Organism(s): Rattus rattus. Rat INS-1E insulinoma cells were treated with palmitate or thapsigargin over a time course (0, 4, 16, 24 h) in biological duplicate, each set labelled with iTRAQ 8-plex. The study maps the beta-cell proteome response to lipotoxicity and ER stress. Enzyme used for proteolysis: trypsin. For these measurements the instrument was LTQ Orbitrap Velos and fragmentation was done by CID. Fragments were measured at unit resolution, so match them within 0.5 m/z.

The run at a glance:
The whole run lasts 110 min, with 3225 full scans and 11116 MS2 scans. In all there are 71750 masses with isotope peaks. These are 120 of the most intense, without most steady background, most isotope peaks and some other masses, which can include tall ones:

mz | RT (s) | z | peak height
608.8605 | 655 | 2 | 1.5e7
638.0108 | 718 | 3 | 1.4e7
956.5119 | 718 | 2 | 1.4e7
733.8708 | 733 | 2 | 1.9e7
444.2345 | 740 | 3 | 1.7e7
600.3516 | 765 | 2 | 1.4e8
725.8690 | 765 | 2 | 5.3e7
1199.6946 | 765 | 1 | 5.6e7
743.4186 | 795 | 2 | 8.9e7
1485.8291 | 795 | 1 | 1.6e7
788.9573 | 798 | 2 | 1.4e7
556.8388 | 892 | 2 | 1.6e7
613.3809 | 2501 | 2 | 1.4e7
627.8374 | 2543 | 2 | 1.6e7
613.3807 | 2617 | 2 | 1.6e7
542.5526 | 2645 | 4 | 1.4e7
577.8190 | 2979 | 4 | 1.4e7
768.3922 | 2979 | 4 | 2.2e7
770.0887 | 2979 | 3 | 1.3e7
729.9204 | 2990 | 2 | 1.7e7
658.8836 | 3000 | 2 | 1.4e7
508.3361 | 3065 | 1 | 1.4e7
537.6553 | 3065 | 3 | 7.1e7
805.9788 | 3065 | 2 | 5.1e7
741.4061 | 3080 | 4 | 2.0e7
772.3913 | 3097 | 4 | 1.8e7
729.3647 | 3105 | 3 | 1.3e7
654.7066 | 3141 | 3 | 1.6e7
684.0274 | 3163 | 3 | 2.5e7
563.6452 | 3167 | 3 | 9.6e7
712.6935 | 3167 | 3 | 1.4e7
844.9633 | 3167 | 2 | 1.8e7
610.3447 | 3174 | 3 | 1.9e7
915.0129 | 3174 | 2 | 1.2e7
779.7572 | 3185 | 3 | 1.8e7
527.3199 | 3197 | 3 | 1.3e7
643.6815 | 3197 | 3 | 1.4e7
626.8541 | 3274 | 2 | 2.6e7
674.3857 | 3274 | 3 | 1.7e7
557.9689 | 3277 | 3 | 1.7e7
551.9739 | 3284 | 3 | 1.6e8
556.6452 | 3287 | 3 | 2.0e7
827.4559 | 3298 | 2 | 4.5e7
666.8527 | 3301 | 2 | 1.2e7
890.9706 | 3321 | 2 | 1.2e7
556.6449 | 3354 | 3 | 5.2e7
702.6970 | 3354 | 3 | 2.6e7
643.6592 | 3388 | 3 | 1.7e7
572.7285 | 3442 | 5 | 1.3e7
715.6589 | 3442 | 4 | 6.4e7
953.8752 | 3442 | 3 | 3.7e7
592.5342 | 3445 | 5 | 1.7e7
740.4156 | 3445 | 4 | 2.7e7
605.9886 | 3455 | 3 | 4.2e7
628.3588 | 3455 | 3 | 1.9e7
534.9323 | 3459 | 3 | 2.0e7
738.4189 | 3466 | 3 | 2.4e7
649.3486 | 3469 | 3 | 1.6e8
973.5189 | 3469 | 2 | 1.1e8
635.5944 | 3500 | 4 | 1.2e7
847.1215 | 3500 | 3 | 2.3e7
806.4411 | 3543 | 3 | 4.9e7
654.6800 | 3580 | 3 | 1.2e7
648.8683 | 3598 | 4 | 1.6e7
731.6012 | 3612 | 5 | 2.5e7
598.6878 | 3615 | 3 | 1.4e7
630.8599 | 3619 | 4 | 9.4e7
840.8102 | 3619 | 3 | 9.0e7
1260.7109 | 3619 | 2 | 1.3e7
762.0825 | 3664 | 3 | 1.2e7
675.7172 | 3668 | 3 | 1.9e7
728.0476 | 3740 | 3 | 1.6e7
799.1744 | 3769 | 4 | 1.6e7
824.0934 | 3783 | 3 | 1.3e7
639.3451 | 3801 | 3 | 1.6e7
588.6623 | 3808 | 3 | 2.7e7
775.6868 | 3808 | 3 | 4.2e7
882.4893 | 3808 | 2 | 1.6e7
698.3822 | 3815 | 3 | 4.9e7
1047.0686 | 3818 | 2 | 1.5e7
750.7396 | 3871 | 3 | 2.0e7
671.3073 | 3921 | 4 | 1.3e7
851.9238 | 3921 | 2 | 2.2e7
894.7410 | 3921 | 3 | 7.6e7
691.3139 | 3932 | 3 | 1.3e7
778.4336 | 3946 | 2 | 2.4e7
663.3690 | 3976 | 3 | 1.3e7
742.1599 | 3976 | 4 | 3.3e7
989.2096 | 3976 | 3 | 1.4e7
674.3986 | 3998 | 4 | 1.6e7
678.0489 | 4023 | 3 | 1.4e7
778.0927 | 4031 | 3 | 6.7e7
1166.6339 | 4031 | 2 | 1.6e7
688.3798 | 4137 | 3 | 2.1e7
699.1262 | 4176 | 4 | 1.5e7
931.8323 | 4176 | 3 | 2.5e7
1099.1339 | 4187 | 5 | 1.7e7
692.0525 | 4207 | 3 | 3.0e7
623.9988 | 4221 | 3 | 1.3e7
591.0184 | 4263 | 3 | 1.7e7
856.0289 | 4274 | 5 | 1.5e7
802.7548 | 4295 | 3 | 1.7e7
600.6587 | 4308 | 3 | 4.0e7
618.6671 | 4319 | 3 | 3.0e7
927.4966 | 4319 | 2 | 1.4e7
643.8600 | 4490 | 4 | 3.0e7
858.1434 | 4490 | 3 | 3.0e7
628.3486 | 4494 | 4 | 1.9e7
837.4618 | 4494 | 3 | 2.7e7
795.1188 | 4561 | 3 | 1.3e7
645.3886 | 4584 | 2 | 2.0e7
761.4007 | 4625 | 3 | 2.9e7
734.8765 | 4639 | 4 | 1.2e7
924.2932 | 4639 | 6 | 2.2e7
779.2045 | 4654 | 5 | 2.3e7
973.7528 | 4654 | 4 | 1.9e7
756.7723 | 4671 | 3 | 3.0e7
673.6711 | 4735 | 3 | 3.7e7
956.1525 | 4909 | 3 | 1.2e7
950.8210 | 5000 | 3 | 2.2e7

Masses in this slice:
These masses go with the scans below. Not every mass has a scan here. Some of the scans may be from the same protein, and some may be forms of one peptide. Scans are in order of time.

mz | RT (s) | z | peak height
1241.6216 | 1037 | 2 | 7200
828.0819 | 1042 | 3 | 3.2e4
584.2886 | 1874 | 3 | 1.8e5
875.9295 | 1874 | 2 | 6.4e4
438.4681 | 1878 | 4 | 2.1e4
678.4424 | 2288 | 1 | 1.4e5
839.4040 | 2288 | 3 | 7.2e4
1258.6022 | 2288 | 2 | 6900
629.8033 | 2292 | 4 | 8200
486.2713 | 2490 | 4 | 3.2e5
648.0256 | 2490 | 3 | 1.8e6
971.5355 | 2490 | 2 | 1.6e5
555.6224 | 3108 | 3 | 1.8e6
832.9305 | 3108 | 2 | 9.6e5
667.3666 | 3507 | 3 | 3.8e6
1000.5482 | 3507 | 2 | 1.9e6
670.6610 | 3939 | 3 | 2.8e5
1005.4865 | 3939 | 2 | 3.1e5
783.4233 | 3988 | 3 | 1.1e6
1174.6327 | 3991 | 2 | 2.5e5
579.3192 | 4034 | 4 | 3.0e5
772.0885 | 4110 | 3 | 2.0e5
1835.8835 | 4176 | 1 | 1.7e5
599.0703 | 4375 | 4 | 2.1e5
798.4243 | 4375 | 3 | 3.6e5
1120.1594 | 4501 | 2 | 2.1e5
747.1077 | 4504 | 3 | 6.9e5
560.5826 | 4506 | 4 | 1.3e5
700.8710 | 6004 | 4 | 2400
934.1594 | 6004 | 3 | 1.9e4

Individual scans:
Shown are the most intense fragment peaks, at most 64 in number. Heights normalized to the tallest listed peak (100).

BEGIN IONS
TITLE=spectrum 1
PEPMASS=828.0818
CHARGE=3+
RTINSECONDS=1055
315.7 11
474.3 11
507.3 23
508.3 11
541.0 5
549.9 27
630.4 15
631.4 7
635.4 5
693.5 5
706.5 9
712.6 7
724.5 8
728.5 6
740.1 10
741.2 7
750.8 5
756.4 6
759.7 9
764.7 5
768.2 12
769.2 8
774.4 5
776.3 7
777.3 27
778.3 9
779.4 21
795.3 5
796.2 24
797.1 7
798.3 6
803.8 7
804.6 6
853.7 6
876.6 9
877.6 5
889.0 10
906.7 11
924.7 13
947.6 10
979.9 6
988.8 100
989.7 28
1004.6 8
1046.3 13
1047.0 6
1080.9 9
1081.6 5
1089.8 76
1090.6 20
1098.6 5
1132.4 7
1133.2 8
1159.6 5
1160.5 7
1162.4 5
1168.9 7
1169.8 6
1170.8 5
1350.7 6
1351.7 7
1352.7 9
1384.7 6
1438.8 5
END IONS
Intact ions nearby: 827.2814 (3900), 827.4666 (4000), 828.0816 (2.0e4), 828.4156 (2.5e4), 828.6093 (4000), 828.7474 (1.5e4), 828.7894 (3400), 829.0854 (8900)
Possible identities:
1. [iTRAQ8plex]-SDGAAAVAGPGPEGPAGADRGGAGGR [90%]
Ion assignments: 988.8 y24 2+ | 549.9 y13 2+ | 777.3 b6 | 507.3 b2 | 630.4 y7 | 924.7 y22 2+ | 1046.3 y25 2+ | 768.2 y18 2+ | 474.3 y6 | 508.3 b2 13C | 315.7 y7 2+ | 947.6 b8 | 740.1 y17 2+ | 889.0 y21 2+ | 706.5 b5 | 778.3 b6 13C | 876.6 b7 | 1004.6 b9 | 803.8 y19 2+ | 631.4 y7 13C | 712.6 b14-H2O 2+ | 728.5 y8-NH3 | 853.7 y20 2+ | 1384.7 b13 | 877.6 b7 13C | 635.4 b4 | 1098.6 y13 | 1081.6 y13-NH3

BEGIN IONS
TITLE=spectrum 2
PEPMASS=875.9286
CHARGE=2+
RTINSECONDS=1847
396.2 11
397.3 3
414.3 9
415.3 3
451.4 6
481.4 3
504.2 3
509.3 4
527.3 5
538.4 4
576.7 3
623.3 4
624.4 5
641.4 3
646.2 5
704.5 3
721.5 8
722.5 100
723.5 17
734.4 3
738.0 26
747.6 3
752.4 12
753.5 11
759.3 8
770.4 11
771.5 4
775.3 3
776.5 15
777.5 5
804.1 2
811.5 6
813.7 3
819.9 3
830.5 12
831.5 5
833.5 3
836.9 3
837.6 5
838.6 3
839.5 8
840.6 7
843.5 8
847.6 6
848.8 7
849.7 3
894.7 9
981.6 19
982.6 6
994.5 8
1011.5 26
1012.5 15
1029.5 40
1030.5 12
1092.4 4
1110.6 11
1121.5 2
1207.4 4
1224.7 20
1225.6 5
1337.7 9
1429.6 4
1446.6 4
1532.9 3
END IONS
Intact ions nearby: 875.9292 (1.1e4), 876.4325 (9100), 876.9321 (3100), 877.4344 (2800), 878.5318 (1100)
Possible identities:
1. EFHLNESGDPSSK[iTRAQ8plex] [99%]
Ion assignments: 722.5 y4 | 1029.5 b9 | 1011.5 b9-H2O | 738.0 y11 2+ | 1224.7 y9 | 981.6 y7 | 723.5 y4 13C | 1012.5 b9-H2O 13C | 1030.5 b9 13C | 752.4 b6-H2O | 770.4 b6 | 396.2 b3-H2O | 1110.6 y8 | 414.3 b3 | 1337.7 y10 | 894.7 y6 | 839.5 b7-H2O | 982.6 y7 13C | 811.5 y12 2+ | 451.4 y1 | 1225.6 y9 13C | 527.3 b4 | 837.6 y5 | 624.4 b5-NH3 | 771.5 b6 13C | 538.4 y2 | 509.3 b4-H2O | 623.3 b5-H2O | 641.4 b5 | 415.3 b3 13C | 838.6 y5 13C | 397.3 b3-H2O 13C | 704.5 y4-H2O

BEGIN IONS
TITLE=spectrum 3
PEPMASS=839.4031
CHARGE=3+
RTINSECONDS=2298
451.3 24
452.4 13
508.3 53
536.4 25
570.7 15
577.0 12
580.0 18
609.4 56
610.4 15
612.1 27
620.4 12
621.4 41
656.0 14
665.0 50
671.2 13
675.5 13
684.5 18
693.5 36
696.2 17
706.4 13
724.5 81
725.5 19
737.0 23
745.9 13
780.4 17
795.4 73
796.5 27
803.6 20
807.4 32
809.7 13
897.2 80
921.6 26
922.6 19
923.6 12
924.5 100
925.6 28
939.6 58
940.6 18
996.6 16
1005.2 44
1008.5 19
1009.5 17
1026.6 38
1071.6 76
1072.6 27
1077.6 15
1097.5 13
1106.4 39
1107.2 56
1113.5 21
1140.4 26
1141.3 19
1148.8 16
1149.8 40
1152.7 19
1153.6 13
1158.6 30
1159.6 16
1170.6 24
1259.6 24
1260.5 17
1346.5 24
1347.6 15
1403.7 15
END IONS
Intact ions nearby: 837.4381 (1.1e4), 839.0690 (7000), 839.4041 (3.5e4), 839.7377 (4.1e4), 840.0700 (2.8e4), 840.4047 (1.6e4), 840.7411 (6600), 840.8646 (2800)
Possible identities:
1. [iTRAQ8plex]-SC[Carbamidomethyl]SGVEFSTSGSSNTDTGK[iTRAQ8plex] [99%]
Ion assignments: 924.5 b6 | 724.5 y4 | 897.2 b15 2+ | 1071.6 b7 | 795.4 b5 | 939.6 y6 | 609.4 y3 | 508.3 y2 | 665.0 b10-H2O 2+ | 1005.2 b17 2+ | 621.4 b9-H2O 2+ or b3-H2O | 1026.6 y7 | 693.5 b11-H2O 2+ | 1158.6 b8 | 925.6 b6 13C | 1072.6 b7 13C | 796.5 b5 13C | 451.3 y1 | 1170.6 y9 | 1259.6 b9 | 737.0 b12-H2O 2+ | 1113.5 y8 | 725.5 y4 13C | 1008.5 y7-H2O | 940.6 y6 13C | 780.4 b13-H2O 2+ | 1260.5 b9 13C | 1159.6 b8 13C | 1403.7 b11 | 610.4 y3 13C | 745.9 b12 2+ | 706.4 y4-H2O | 577.0 y9-H2O 2+

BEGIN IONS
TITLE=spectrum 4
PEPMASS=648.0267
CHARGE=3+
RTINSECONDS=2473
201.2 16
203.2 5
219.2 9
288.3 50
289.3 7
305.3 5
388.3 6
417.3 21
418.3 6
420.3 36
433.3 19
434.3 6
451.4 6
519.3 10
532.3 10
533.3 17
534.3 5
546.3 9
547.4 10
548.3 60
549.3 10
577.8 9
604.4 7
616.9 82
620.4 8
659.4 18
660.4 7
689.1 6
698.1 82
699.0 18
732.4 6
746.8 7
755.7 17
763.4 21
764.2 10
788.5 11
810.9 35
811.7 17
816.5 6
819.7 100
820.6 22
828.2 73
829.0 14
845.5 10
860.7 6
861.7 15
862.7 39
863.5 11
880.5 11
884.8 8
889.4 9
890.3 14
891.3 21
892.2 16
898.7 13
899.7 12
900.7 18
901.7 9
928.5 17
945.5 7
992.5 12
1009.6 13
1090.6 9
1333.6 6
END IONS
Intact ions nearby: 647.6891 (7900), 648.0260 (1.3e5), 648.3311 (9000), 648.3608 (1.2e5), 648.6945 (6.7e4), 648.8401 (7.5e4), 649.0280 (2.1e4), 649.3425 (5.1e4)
Possible identities:
1. [iTRAQ8plex]-QDSSK[iTRAQ8plex]ELEELR [99%]
Ion assignments: 698.1 y9 2+ | 828.2 b9 2+ | 548.3 b2 | 288.3 y2 | 763.4 b8 2+ | 417.3 y3 | 433.3 b1 | 659.4 y5 | 755.7 y10 2+ | 788.5 y6 | 549.3 b2 13C | 546.3 y4 | 577.8 b5 2+ | 884.8 b10 2+ | 660.4 y5 13C | 689.1 y9-H2O 2+ | 434.3 b1 13C | 418.3 y3 13C

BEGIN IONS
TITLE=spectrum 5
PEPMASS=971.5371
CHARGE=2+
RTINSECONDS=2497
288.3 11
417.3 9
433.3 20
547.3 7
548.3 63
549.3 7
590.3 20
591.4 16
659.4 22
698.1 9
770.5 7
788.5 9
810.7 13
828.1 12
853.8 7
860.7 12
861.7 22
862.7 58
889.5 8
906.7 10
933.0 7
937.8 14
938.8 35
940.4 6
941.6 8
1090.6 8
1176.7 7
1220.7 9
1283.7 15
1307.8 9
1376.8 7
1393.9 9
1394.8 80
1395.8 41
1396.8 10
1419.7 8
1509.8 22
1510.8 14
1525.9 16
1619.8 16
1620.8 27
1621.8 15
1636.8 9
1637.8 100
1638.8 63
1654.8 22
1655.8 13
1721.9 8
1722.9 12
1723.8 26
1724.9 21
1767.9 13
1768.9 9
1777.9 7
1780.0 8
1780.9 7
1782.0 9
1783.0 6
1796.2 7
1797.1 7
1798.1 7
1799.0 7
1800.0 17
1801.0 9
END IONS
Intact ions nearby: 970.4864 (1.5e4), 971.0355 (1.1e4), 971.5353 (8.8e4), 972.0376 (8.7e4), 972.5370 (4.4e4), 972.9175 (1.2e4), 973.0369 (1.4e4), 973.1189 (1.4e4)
The same neutral mass as scan 4, in a different charge state and at about the same time. Shared peaks include scan 4's b1, b2, b9 2+, y2, y3, y5, y6 and y9 2+.
Possible identities:
1. [iTRAQ8plex]-QDSSK[iTRAQ8plex]ELEELR [99%]
Ion assignments: 1637.8 b9-NH3 | 1394.8 y9 | 548.3 b2 | 1638.8 b9-NH3 13C | 1395.8 y9 13C | 1654.8 b9 | 659.4 y5 | 1509.8 y10 | 433.3 b1 | 1525.9 b8 | 1283.7 b6 | 1510.8 y10 13C | 1655.8 b9 13C | 1767.9 b10 | 828.1 b9 2+ | 288.3 y2 | 1396.8 b7 | 698.1 y9 2+ | 788.5 y6 | 1220.7 y7 | 417.3 y3 | 1307.8 y8 | 1636.8 b9-H2O | 1768.9 b10 13C | 770.5 y6-H2O | 1376.8 y9-H2O | 549.3 b2 13C

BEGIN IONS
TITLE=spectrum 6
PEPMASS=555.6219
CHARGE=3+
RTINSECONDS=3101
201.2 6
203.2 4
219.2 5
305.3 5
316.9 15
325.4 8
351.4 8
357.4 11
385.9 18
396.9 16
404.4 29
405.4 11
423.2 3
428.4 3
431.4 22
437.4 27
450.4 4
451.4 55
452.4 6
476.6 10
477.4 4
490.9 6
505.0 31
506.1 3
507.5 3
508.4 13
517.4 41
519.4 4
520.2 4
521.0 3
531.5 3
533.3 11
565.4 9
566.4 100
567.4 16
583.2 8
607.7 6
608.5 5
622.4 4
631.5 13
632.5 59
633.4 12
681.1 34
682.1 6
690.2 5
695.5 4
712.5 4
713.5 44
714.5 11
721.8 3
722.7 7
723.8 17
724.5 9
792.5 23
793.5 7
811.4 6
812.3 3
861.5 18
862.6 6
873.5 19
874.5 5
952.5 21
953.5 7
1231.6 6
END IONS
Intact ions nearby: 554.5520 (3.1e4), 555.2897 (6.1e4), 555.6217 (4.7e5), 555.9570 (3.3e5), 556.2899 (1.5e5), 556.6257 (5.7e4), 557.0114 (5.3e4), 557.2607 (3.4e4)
Possible identities:
1. [iTRAQ8plex]-VEVC[Carbamidomethyl]C[Carbamidomethyl]FDK[iTRAQ8plex] [99%]
Ion assignments: 566.4 y2 | 632.5 b3 | 451.4 y1 | 713.5 y3 | 517.4 y5 2+ | 404.4 b1 | 437.4 y4 2+ | 792.5 b4 | 952.5 b5 | 873.5 y4 | 567.4 y2 13C | 396.9 b4 2+ | 316.9 b3 2+ | 631.5 y7 2+ | 508.4 y5-H2O 2+ | 633.4 b3 13C | 714.5 y3 13C | 533.3 b2 | 357.4 y3 2+ | 953.5 b5 13C | 793.5 b4 13C | 452.4 y1 13C | 874.5 y4 13C | 695.5 y3-H2O | 622.4 y7-H2O 2+ | 428.4 y4-H2O 2+

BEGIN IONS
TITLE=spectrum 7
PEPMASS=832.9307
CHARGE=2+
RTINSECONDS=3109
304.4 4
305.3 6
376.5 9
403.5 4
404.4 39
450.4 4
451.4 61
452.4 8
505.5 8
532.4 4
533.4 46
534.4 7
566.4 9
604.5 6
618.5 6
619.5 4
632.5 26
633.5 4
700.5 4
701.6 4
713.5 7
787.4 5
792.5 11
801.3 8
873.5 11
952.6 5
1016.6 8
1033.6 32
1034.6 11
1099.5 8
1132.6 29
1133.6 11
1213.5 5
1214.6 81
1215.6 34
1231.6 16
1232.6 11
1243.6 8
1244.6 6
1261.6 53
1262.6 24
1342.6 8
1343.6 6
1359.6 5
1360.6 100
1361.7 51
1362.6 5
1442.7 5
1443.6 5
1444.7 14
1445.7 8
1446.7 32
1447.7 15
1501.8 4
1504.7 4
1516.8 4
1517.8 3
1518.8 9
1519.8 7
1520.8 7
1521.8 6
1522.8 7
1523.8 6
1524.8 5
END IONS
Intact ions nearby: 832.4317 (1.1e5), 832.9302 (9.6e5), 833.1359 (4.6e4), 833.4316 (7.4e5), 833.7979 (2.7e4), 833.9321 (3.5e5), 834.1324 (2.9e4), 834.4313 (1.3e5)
Same neutral mass as scan 6, at another charge and at about the same time. The peaks in common include that scan's b2, b3, b4, b5, y1, y2, y3 and y4.
Possible identities:
1. [iTRAQ8plex]-VEVC[Carbamidomethyl]C[Carbamidomethyl]FDK[iTRAQ8plex] [99%]
Ion assignments: 1214.6 b7 | 451.4 y1 | 1261.6 y7 | 533.4 b2 | 404.4 b1 | 1215.6 b7 13C | 1033.6 y5 | 1132.6 y6 | 632.5 b3 | 1262.6 y7 13C | 792.5 b4 | 1133.6 y6 13C | 1034.6 y5 13C | 873.5 y4 | 566.4 y2 | 376.5 a1 | 1243.6 y7-H2O | 1099.5 b6 | 1016.6 y5-NH3 | 505.5 a2 | 452.4 y1 13C | 713.5 y3 | 534.4 b2 13C | 604.5 a3 | 952.6 b5 | 633.5 b3 13C

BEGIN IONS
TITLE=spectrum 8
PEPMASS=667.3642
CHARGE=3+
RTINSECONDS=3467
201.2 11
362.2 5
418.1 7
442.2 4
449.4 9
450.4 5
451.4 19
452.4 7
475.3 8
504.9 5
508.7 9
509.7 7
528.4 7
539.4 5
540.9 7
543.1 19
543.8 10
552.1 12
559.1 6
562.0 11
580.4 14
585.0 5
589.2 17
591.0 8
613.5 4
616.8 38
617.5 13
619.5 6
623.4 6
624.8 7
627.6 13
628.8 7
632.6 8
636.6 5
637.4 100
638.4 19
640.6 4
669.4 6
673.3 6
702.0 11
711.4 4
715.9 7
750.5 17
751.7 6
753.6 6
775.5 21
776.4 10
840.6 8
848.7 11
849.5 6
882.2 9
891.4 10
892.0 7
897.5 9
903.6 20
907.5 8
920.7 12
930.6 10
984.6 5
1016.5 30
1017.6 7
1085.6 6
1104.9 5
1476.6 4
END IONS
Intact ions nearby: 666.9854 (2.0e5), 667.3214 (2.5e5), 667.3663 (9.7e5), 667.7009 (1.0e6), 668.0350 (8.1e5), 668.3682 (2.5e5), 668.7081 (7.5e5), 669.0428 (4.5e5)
Possible identities:
1. [iTRAQ8plex]-GLNADQLSM[Oxidation]LGEK[iTRAQ8plex] [90%]
Ion assignments: 637.4 y3 | 616.8 b9-H2O 2+ | 1016.5 b7 | 775.5 b5 | 903.6 b6 | 638.4 y3 13C | 451.4 y1 | 750.5 y4 | 580.4 y2 | 552.1 b8 2+ | 702.0 b11-H2O 2+ | 776.4 b5 13C | 897.5 y5 | 449.4 y5 2+ | 508.7 b7 2+ | 475.3 b2 | 1017.6 b7 13C | 751.7 y4 13C | 1085.6 b8-H2O | 619.5 y3-H2O | 362.2 b1 | 984.6 y6 | 613.5 y8 2+

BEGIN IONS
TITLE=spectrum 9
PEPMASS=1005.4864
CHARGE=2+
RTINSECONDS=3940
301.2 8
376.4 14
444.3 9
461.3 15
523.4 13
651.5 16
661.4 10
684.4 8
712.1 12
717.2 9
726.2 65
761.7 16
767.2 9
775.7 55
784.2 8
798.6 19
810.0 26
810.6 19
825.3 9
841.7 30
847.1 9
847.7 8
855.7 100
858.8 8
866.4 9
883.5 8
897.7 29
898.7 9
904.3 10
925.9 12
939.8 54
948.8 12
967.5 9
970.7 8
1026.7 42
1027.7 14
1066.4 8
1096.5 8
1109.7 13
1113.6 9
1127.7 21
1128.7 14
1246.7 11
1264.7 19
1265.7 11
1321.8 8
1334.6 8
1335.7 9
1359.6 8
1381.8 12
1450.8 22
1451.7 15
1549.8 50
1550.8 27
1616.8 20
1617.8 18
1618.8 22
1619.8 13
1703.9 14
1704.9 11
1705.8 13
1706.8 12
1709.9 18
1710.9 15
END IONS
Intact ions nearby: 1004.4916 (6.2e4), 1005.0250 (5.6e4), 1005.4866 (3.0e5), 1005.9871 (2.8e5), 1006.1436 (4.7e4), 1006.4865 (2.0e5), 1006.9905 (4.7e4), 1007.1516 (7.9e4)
Possible identities:
1. [iTRAQ8plex]-AFQFVETHGEVC[Carbamidomethyl]PAN [99%]
Ion assignments: 855.7 b12 2+ | 726.2 b10 2+ | 775.7 b11 2+ | 939.8 b14 2+ | 1549.8 b11 | 1026.7 b6 | 897.7 b5 | 1550.8 b11 13C | 1450.8 b10 | 1127.7 b7 | 1616.8 y14-H2O | 798.6 b4 | 1264.7 b8 | 1709.9 b12 | 651.5 b3 | 1710.9 b12 13C | 1451.7 b10 13C | 461.3 y4 | 1128.7 b7 13C | 1027.7 b6 13C | 376.4 b1 | 1109.7 b7-H2O | 523.4 b2 | 1246.7 b8-H2O | 1265.7 b8 13C | 904.3 b13 2+ | 661.4 b9 2+ | 898.7 b5 13C | 444.3 y4-NH3 | 866.4 y8-NH3 | 967.5 y9-NH3 | 1113.6 y10 | 1096.5 y10-NH3 | 883.5 y8 | 1321.8 b9 | 301.2 y3 | 1359.6 y12

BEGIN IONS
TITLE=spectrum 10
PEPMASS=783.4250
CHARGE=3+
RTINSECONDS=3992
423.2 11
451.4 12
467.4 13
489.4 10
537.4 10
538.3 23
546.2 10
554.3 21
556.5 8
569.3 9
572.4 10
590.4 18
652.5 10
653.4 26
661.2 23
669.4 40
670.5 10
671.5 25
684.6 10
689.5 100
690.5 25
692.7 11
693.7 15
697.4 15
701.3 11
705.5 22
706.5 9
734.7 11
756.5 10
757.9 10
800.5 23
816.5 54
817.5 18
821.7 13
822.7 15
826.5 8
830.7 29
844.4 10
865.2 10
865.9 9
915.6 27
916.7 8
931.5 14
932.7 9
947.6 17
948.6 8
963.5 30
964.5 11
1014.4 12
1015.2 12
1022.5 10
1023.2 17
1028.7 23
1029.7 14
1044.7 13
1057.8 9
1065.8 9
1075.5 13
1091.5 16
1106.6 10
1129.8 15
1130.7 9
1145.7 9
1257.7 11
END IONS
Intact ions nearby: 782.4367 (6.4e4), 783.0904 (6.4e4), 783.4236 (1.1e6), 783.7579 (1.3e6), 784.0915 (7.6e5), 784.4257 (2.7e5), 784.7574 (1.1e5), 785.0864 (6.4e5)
Possible identities:
1. [iTRAQ8plex]-ALTVPELTQQM[Dioxidation]FDSK[iTRAQ8plex] [90%]
Ion assignments: 689.5 b4 | 963.5 y5 | 830.7 y11 2+ | 915.6 b6 | 653.4 y3 | 690.5 b4 13C | 671.5 b4-H2O | 1028.7 b7 | 800.5 y4 | 538.3 y2 | 661.2 y8 2+ | 590.4 b3 | 1091.5 y6 | 693.7 b10 2+ | 1129.8 b8 | 1029.7 b7 13C | 451.4 y1 | 1257.7 b9 | 964.5 y5 13C | 684.6 b10-H2O 2+ | 572.4 b3-H2O | 489.4 b2 | 1130.7 b8 13C | 916.7 b6 13C | 556.5 b8-H2O 2+

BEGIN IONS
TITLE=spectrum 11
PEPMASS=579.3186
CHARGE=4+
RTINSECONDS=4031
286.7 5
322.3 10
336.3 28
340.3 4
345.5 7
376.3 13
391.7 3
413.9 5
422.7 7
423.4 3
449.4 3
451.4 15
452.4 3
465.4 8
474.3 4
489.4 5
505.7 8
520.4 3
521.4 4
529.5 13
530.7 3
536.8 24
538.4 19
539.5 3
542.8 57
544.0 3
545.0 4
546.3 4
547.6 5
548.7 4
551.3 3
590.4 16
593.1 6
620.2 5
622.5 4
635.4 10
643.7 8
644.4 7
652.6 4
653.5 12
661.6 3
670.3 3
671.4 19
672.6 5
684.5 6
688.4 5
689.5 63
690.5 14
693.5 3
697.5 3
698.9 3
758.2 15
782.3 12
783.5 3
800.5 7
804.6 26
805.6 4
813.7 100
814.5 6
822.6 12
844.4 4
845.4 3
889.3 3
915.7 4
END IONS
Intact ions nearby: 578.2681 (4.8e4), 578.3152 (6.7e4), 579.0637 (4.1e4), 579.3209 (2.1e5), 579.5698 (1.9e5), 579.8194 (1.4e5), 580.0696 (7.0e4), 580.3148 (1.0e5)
Possible identities:
1. [iTRAQ8plex]-ALTVPELT[Dehydrated]QQM[Oxidation]FDSK[iTRAQ8plex] [35%]
2. [iTRAQ8plex]-ALTVPE[Dehydrated]LTQQM[Oxidation]FDSK[iTRAQ8plex] [30%]
3. [iTRAQ8plex]-ALT[Dehydrated]VPELTQQM[Oxidation]FDSK[iTRAQ8plex] [10%]
4. [iTRAQ8plex]-ALTVPELTQQM[Oxidation]FD[Dehydrated]SK[iTRAQ8plex] [5%]
These differ only in where the modification sits.
Ion assignments under the best match: 813.7 y11 2+ | 689.5 b4 | 804.6 y11-H2O 2+ | 538.4 y2 or y6 2+ | 671.4 b4-H2O | 590.4 b3 | 758.2 b11 2+ | 451.4 y1 | 690.5 b4 13C | 376.3 b1 | 822.6 b12-H2O 2+ | 653.5 y3 | 800.5 y4 | 684.5 b10 2+ | 489.4 b2 | 672.6 b4-H2O 13C | 915.7 b6 | 521.4 y2-NH3 | 520.4 y2-H2O | 452.4 y1 13C

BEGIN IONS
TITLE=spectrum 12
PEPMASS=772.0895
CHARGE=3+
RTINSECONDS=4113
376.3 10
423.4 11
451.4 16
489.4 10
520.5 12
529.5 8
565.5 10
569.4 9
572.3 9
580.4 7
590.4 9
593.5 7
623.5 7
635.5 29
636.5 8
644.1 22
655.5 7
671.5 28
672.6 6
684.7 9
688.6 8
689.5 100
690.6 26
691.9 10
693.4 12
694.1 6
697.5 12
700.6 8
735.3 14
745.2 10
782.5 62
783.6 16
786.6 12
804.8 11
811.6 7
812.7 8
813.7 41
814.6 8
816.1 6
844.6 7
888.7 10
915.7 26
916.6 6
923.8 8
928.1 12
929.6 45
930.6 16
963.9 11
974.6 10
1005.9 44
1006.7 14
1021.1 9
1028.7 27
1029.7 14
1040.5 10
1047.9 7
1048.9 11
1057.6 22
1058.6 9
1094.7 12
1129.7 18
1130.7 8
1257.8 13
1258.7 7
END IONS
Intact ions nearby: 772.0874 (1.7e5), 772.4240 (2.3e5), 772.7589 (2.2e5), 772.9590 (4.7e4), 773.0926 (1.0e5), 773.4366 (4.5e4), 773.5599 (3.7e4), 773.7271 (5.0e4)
Possible identities:
1. [iTRAQ8plex]-ALTVPELTQQM[Oxidation]FD[Dehydrated]SK[iTRAQ8plex] [45%]
2. [iTRAQ8plex]-ALTVPELTQQM[Oxidation]FDS[Dehydrated]K[iTRAQ8plex] [40%]
These differ only in where the modification sits.
Ion assignments under the best match: 689.5 b4 | 782.5 y4 | 929.6 y5 | 813.7 y11 2+ | 635.5 y3 | 671.5 b4-H2O | 1028.7 b7 | 690.6 b4 13C | 915.7 b6 | 1057.6 y6 | 644.1 y8 2+ | 1129.7 b8 | 451.4 y1 | 783.6 y4 13C | 930.6 y5 13C | 1029.7 b7 13C | 1257.8 b9 | 786.6 b5 | 693.4 b10 2+ | 520.5 y2-H2O | 489.4 b2 | 565.5 b8 2+ | 376.3 b1 | 590.4 b3 | 1058.6 y6 13C | 684.7 b10-H2O 2+ | 1130.7 b8 13C | 636.5 y3 13C | 529.5 y6 2+ | 700.6 y9 2+ | 923.8 b14-H2O 2+ | 1258.7 b9 13C | 593.5 y7 2+ | 916.6 b6 13C | 672.6 b4-H2O 13C

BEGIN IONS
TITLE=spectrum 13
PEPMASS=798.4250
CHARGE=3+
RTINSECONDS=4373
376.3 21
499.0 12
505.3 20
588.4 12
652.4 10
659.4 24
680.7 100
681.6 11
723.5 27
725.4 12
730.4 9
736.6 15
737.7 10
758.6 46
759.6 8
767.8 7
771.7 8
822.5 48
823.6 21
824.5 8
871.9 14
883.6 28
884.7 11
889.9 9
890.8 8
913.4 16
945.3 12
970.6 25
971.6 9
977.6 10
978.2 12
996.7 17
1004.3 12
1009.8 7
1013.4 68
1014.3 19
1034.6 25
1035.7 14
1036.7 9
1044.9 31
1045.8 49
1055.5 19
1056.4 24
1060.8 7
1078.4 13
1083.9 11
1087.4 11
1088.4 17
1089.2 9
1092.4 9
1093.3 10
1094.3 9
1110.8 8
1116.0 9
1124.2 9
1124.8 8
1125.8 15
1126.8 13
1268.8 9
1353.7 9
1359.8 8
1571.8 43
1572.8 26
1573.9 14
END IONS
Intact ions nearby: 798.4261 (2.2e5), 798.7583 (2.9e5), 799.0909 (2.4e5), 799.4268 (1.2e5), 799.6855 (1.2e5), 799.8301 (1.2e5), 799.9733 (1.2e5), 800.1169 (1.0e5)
Possible identities:
1. [iTRAQ8plex]-AEM[Oxidation]AVPDFSELFK[iTRAQ8plex]ER [99%]
Ion assignments: 680.7 y8 2+ | 1045.8 b13 2+ | 822.5 b5 | 1571.8 y10 | 883.6 y4 | 723.5 b4 | 1572.8 y10 13C | 1034.6 b7 | 376.3 b1 | 823.6 b5 13C | 505.3 b2 | 996.7 y5 | 1125.8 y6 | 736.6 y3 | 871.9 y12 2+ | 1035.7 b7 13C | 1126.8 y6 13C | 499.0 y5 2+ | 945.3 y13 2+ | 884.7 y4 13C | 652.4 b3 | 1268.8 b9 | 1359.8 y8 | 1009.8 y14 2+

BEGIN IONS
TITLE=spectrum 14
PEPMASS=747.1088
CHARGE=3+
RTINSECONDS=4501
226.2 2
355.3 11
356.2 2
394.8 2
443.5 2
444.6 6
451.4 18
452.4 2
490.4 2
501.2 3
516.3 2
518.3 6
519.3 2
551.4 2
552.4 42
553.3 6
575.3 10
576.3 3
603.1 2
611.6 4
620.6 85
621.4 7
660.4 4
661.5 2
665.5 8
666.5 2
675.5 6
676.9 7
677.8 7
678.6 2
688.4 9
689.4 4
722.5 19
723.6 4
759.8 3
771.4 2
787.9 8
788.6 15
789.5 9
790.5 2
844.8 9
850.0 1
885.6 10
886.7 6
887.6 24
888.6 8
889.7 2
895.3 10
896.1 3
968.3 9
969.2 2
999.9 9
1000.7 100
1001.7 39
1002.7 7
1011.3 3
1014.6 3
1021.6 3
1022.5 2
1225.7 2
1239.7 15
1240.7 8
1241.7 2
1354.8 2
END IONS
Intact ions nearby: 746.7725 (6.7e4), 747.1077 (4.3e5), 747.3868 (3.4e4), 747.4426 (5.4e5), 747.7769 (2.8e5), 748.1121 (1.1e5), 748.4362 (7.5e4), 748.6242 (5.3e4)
Possible identities:
1. [iTRAQ8plex]-ALADIVIPQEYGITK[iTRAQ8plex] [99%]
Ion assignments: 1000.7 b7 | 620.6 y8 2+ | 552.4 y2 | 1001.7 b7 13C | 887.6 b6 | 722.5 y4 | 451.4 y1 | 1239.7 y8 | 788.6 b5 | 895.3 b14 2+ | 885.6 y5 | 789.5 b5 13C | 844.8 b13 2+ | 787.9 b12 2+ | 665.5 y3 | 888.6 b6 13C | 1240.7 y8 13C | 676.9 y9 2+ | 553.3 y2 13C | 675.5 b4 | 886.7 y5 13C | 723.6 y4 13C | 501.2 b7 2+ | 1014.6 y6 | 394.8 b5 2+ | 452.4 y1 13C | 666.5 y3 13C | 1354.8 b10 | 1225.7 b9

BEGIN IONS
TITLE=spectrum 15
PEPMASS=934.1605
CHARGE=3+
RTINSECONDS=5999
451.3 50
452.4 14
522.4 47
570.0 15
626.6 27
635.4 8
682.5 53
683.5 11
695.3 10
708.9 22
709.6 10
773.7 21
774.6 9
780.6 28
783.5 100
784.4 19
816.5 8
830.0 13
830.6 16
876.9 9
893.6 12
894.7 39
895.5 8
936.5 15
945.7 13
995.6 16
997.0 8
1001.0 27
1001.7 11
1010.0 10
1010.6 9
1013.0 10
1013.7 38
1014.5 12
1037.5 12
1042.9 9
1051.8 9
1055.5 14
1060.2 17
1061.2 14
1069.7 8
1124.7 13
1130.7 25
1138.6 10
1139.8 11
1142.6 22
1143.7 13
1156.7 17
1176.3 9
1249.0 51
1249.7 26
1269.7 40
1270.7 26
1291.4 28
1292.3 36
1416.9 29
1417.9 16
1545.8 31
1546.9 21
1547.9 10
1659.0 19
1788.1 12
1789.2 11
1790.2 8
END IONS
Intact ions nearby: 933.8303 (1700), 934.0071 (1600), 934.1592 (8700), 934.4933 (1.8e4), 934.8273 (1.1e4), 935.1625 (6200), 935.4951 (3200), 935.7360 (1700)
Possible identities:
1. [iTRAQ8plex]-FSQLFQTLFELETETC[Carbamidomethyl]AK[iTRAQ8plex] [99%]
Ion assignments: 783.5 y4 | 682.5 y3 | 451.3 y1 | 522.4 y2 | 1269.7 b8 | 894.7 b12 2+ | 1013.7 y6 | 1545.8 b10 | 1416.9 b9 | 780.6 b4 | 1270.7 b8 13C | 708.9 b9 2+ | 1142.6 y7 | 773.7 b10 2+ | 1546.9 b10 13C | 1659.0 b11 | 784.4 y4 13C | 1156.7 b7 | 1060.2 b15 2+ | 1417.9 b9 13C | 995.6 y6-H2O | 1055.5 b6 | 830.0 b11 2+ | 1143.7 y7 13C | 1124.7 y7-H2O | 1014.5 y6 13C | 1788.1 b12 | 683.5 y3 13C | 1789.2 b12 13C | 1138.6 b7-H2O

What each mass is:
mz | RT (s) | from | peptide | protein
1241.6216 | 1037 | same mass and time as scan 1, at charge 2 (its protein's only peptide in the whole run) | [iTRAQ8plex]-SDGAAAVAGPGPEGPAGADRGGAGGR | Xkr7 (rests on one peptide)
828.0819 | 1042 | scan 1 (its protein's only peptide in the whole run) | [iTRAQ8plex]-SDGAAAVAGPGPEGPAGADRGGAGGR | Xkr7 (rests on one peptide)
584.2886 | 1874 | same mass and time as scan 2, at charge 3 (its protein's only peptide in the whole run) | EFHLNESGDPSSK[iTRAQ8plex] | Set (rests on one peptide)
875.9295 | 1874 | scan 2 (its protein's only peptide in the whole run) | EFHLNESGDPSSK[iTRAQ8plex] | Set (rests on one peptide)
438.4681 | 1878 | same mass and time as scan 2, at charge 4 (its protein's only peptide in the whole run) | EFHLNESGDPSSK[iTRAQ8plex] | Set (rests on one peptide)
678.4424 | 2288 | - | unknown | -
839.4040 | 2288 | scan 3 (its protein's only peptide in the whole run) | [iTRAQ8plex]-SC[Carbamidomethyl]SGVEFSTSGSSNTDTGK[iTRAQ8plex] | Vdac2 (rests on one peptide)
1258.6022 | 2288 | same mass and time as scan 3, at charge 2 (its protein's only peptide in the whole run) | [iTRAQ8plex]-SC[Carbamidomethyl]SGVEFSTSGSSNTDTGK[iTRAQ8plex] | Vdac2 (rests on one peptide)
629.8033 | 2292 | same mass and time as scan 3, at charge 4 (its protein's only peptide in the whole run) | [iTRAQ8plex]-SC[Carbamidomethyl]SGVEFSTSGSSNTDTGK[iTRAQ8plex] | Vdac2 (rests on one peptide)
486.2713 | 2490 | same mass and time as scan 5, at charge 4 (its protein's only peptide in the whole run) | [iTRAQ8plex]-QDSSK[iTRAQ8plex]ELEELR | Sart3 (rests on one peptide)
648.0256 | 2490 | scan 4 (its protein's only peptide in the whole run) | [iTRAQ8plex]-QDSSK[iTRAQ8plex]ELEELR | Sart3 (rests on one peptide)
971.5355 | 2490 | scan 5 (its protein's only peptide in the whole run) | [iTRAQ8plex]-QDSSK[iTRAQ8plex]ELEELR | Sart3 (rests on one peptide)
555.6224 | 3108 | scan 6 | [iTRAQ8plex]-VEVC[Carbamidomethyl]C[Carbamidomethyl]FDK[iTRAQ8plex] | Atp13a1
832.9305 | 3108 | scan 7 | [iTRAQ8plex]-VEVC[Carbamidomethyl]C[Carbamidomethyl]FDK[iTRAQ8plex] | Atp13a1
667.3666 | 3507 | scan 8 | [iTRAQ8plex]-GLNADQLSM[Oxidation]LGEK[iTRAQ8plex] | Stat1
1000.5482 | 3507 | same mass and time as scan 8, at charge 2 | [iTRAQ8plex]-GLNADQLSM[Oxidation]LGEK[iTRAQ8plex] | Stat1
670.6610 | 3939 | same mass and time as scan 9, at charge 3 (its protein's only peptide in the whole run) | [iTRAQ8plex]-AFQFVETHGEVC[Carbamidomethyl]PAN | Prdx3 (rests on one peptide)
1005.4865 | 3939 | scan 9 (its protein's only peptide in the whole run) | [iTRAQ8plex]-AFQFVETHGEVC[Carbamidomethyl]PAN | Prdx3 (rests on one peptide)
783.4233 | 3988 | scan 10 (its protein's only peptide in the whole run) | [iTRAQ8plex]-ALTVPELTQQM[Dioxidation]FDSK[iTRAQ8plex] | Tubb2b (or a close relative) (rests on one peptide)
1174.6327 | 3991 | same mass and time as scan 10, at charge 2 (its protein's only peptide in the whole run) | [iTRAQ8plex]-ALTVPELTQQM[Dioxidation]FDSK[iTRAQ8plex] | Tubb2b (or a close relative) (rests on one peptide)
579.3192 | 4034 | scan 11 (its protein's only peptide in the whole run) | [iTRAQ8plex]-ALTVPELT[Dehydrated]QQM[Oxidation]FDSK[iTRAQ8plex] (site uncertain) | Tubb2b (or a close relative) (rests on one peptide)
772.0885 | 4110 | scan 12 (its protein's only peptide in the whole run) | [iTRAQ8plex]-ALTVPELTQQM[Oxidation]FD[Dehydrated]SK[iTRAQ8plex] (site uncertain) | Tubb2b (or a close relative) (rests on one peptide)
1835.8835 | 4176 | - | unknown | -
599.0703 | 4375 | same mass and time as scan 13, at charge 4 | [iTRAQ8plex]-AEM[Oxidation]AVPDFSELFK[iTRAQ8plex]ER | Atp13a1
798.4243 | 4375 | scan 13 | [iTRAQ8plex]-AEM[Oxidation]AVPDFSELFK[iTRAQ8plex]ER | Atp13a1
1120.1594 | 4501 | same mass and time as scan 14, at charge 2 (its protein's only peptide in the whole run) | [iTRAQ8plex]-ALADIVIPQEYGITK[iTRAQ8plex] | Ppip5k2 (rests on one peptide)
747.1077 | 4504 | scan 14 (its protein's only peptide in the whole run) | [iTRAQ8plex]-ALADIVIPQEYGITK[iTRAQ8plex] | Ppip5k2 (rests on one peptide)
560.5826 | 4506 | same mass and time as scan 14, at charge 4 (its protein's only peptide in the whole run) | [iTRAQ8plex]-ALADIVIPQEYGITK[iTRAQ8plex] | Ppip5k2 (rests on one peptide)
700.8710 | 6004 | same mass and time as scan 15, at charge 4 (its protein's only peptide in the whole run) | [iTRAQ8plex]-FSQLFQTLFELETETC[Carbamidomethyl]AK[iTRAQ8plex] | Sugp2 (rests on one peptide)
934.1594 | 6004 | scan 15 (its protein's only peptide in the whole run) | [iTRAQ8plex]-FSQLFQTLFELETETC[Carbamidomethyl]AK[iTRAQ8plex] | Sugp2 (rests on one peptide)

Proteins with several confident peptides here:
- Scans 6, 7 and 13: 2 peptides of Endoplasmic reticulum transmembrane helix translocase (Atp13a1, A6KAB6, Rattus norvegicus). These scans cover residues 221-235 and 521-528 of its 1197 residues.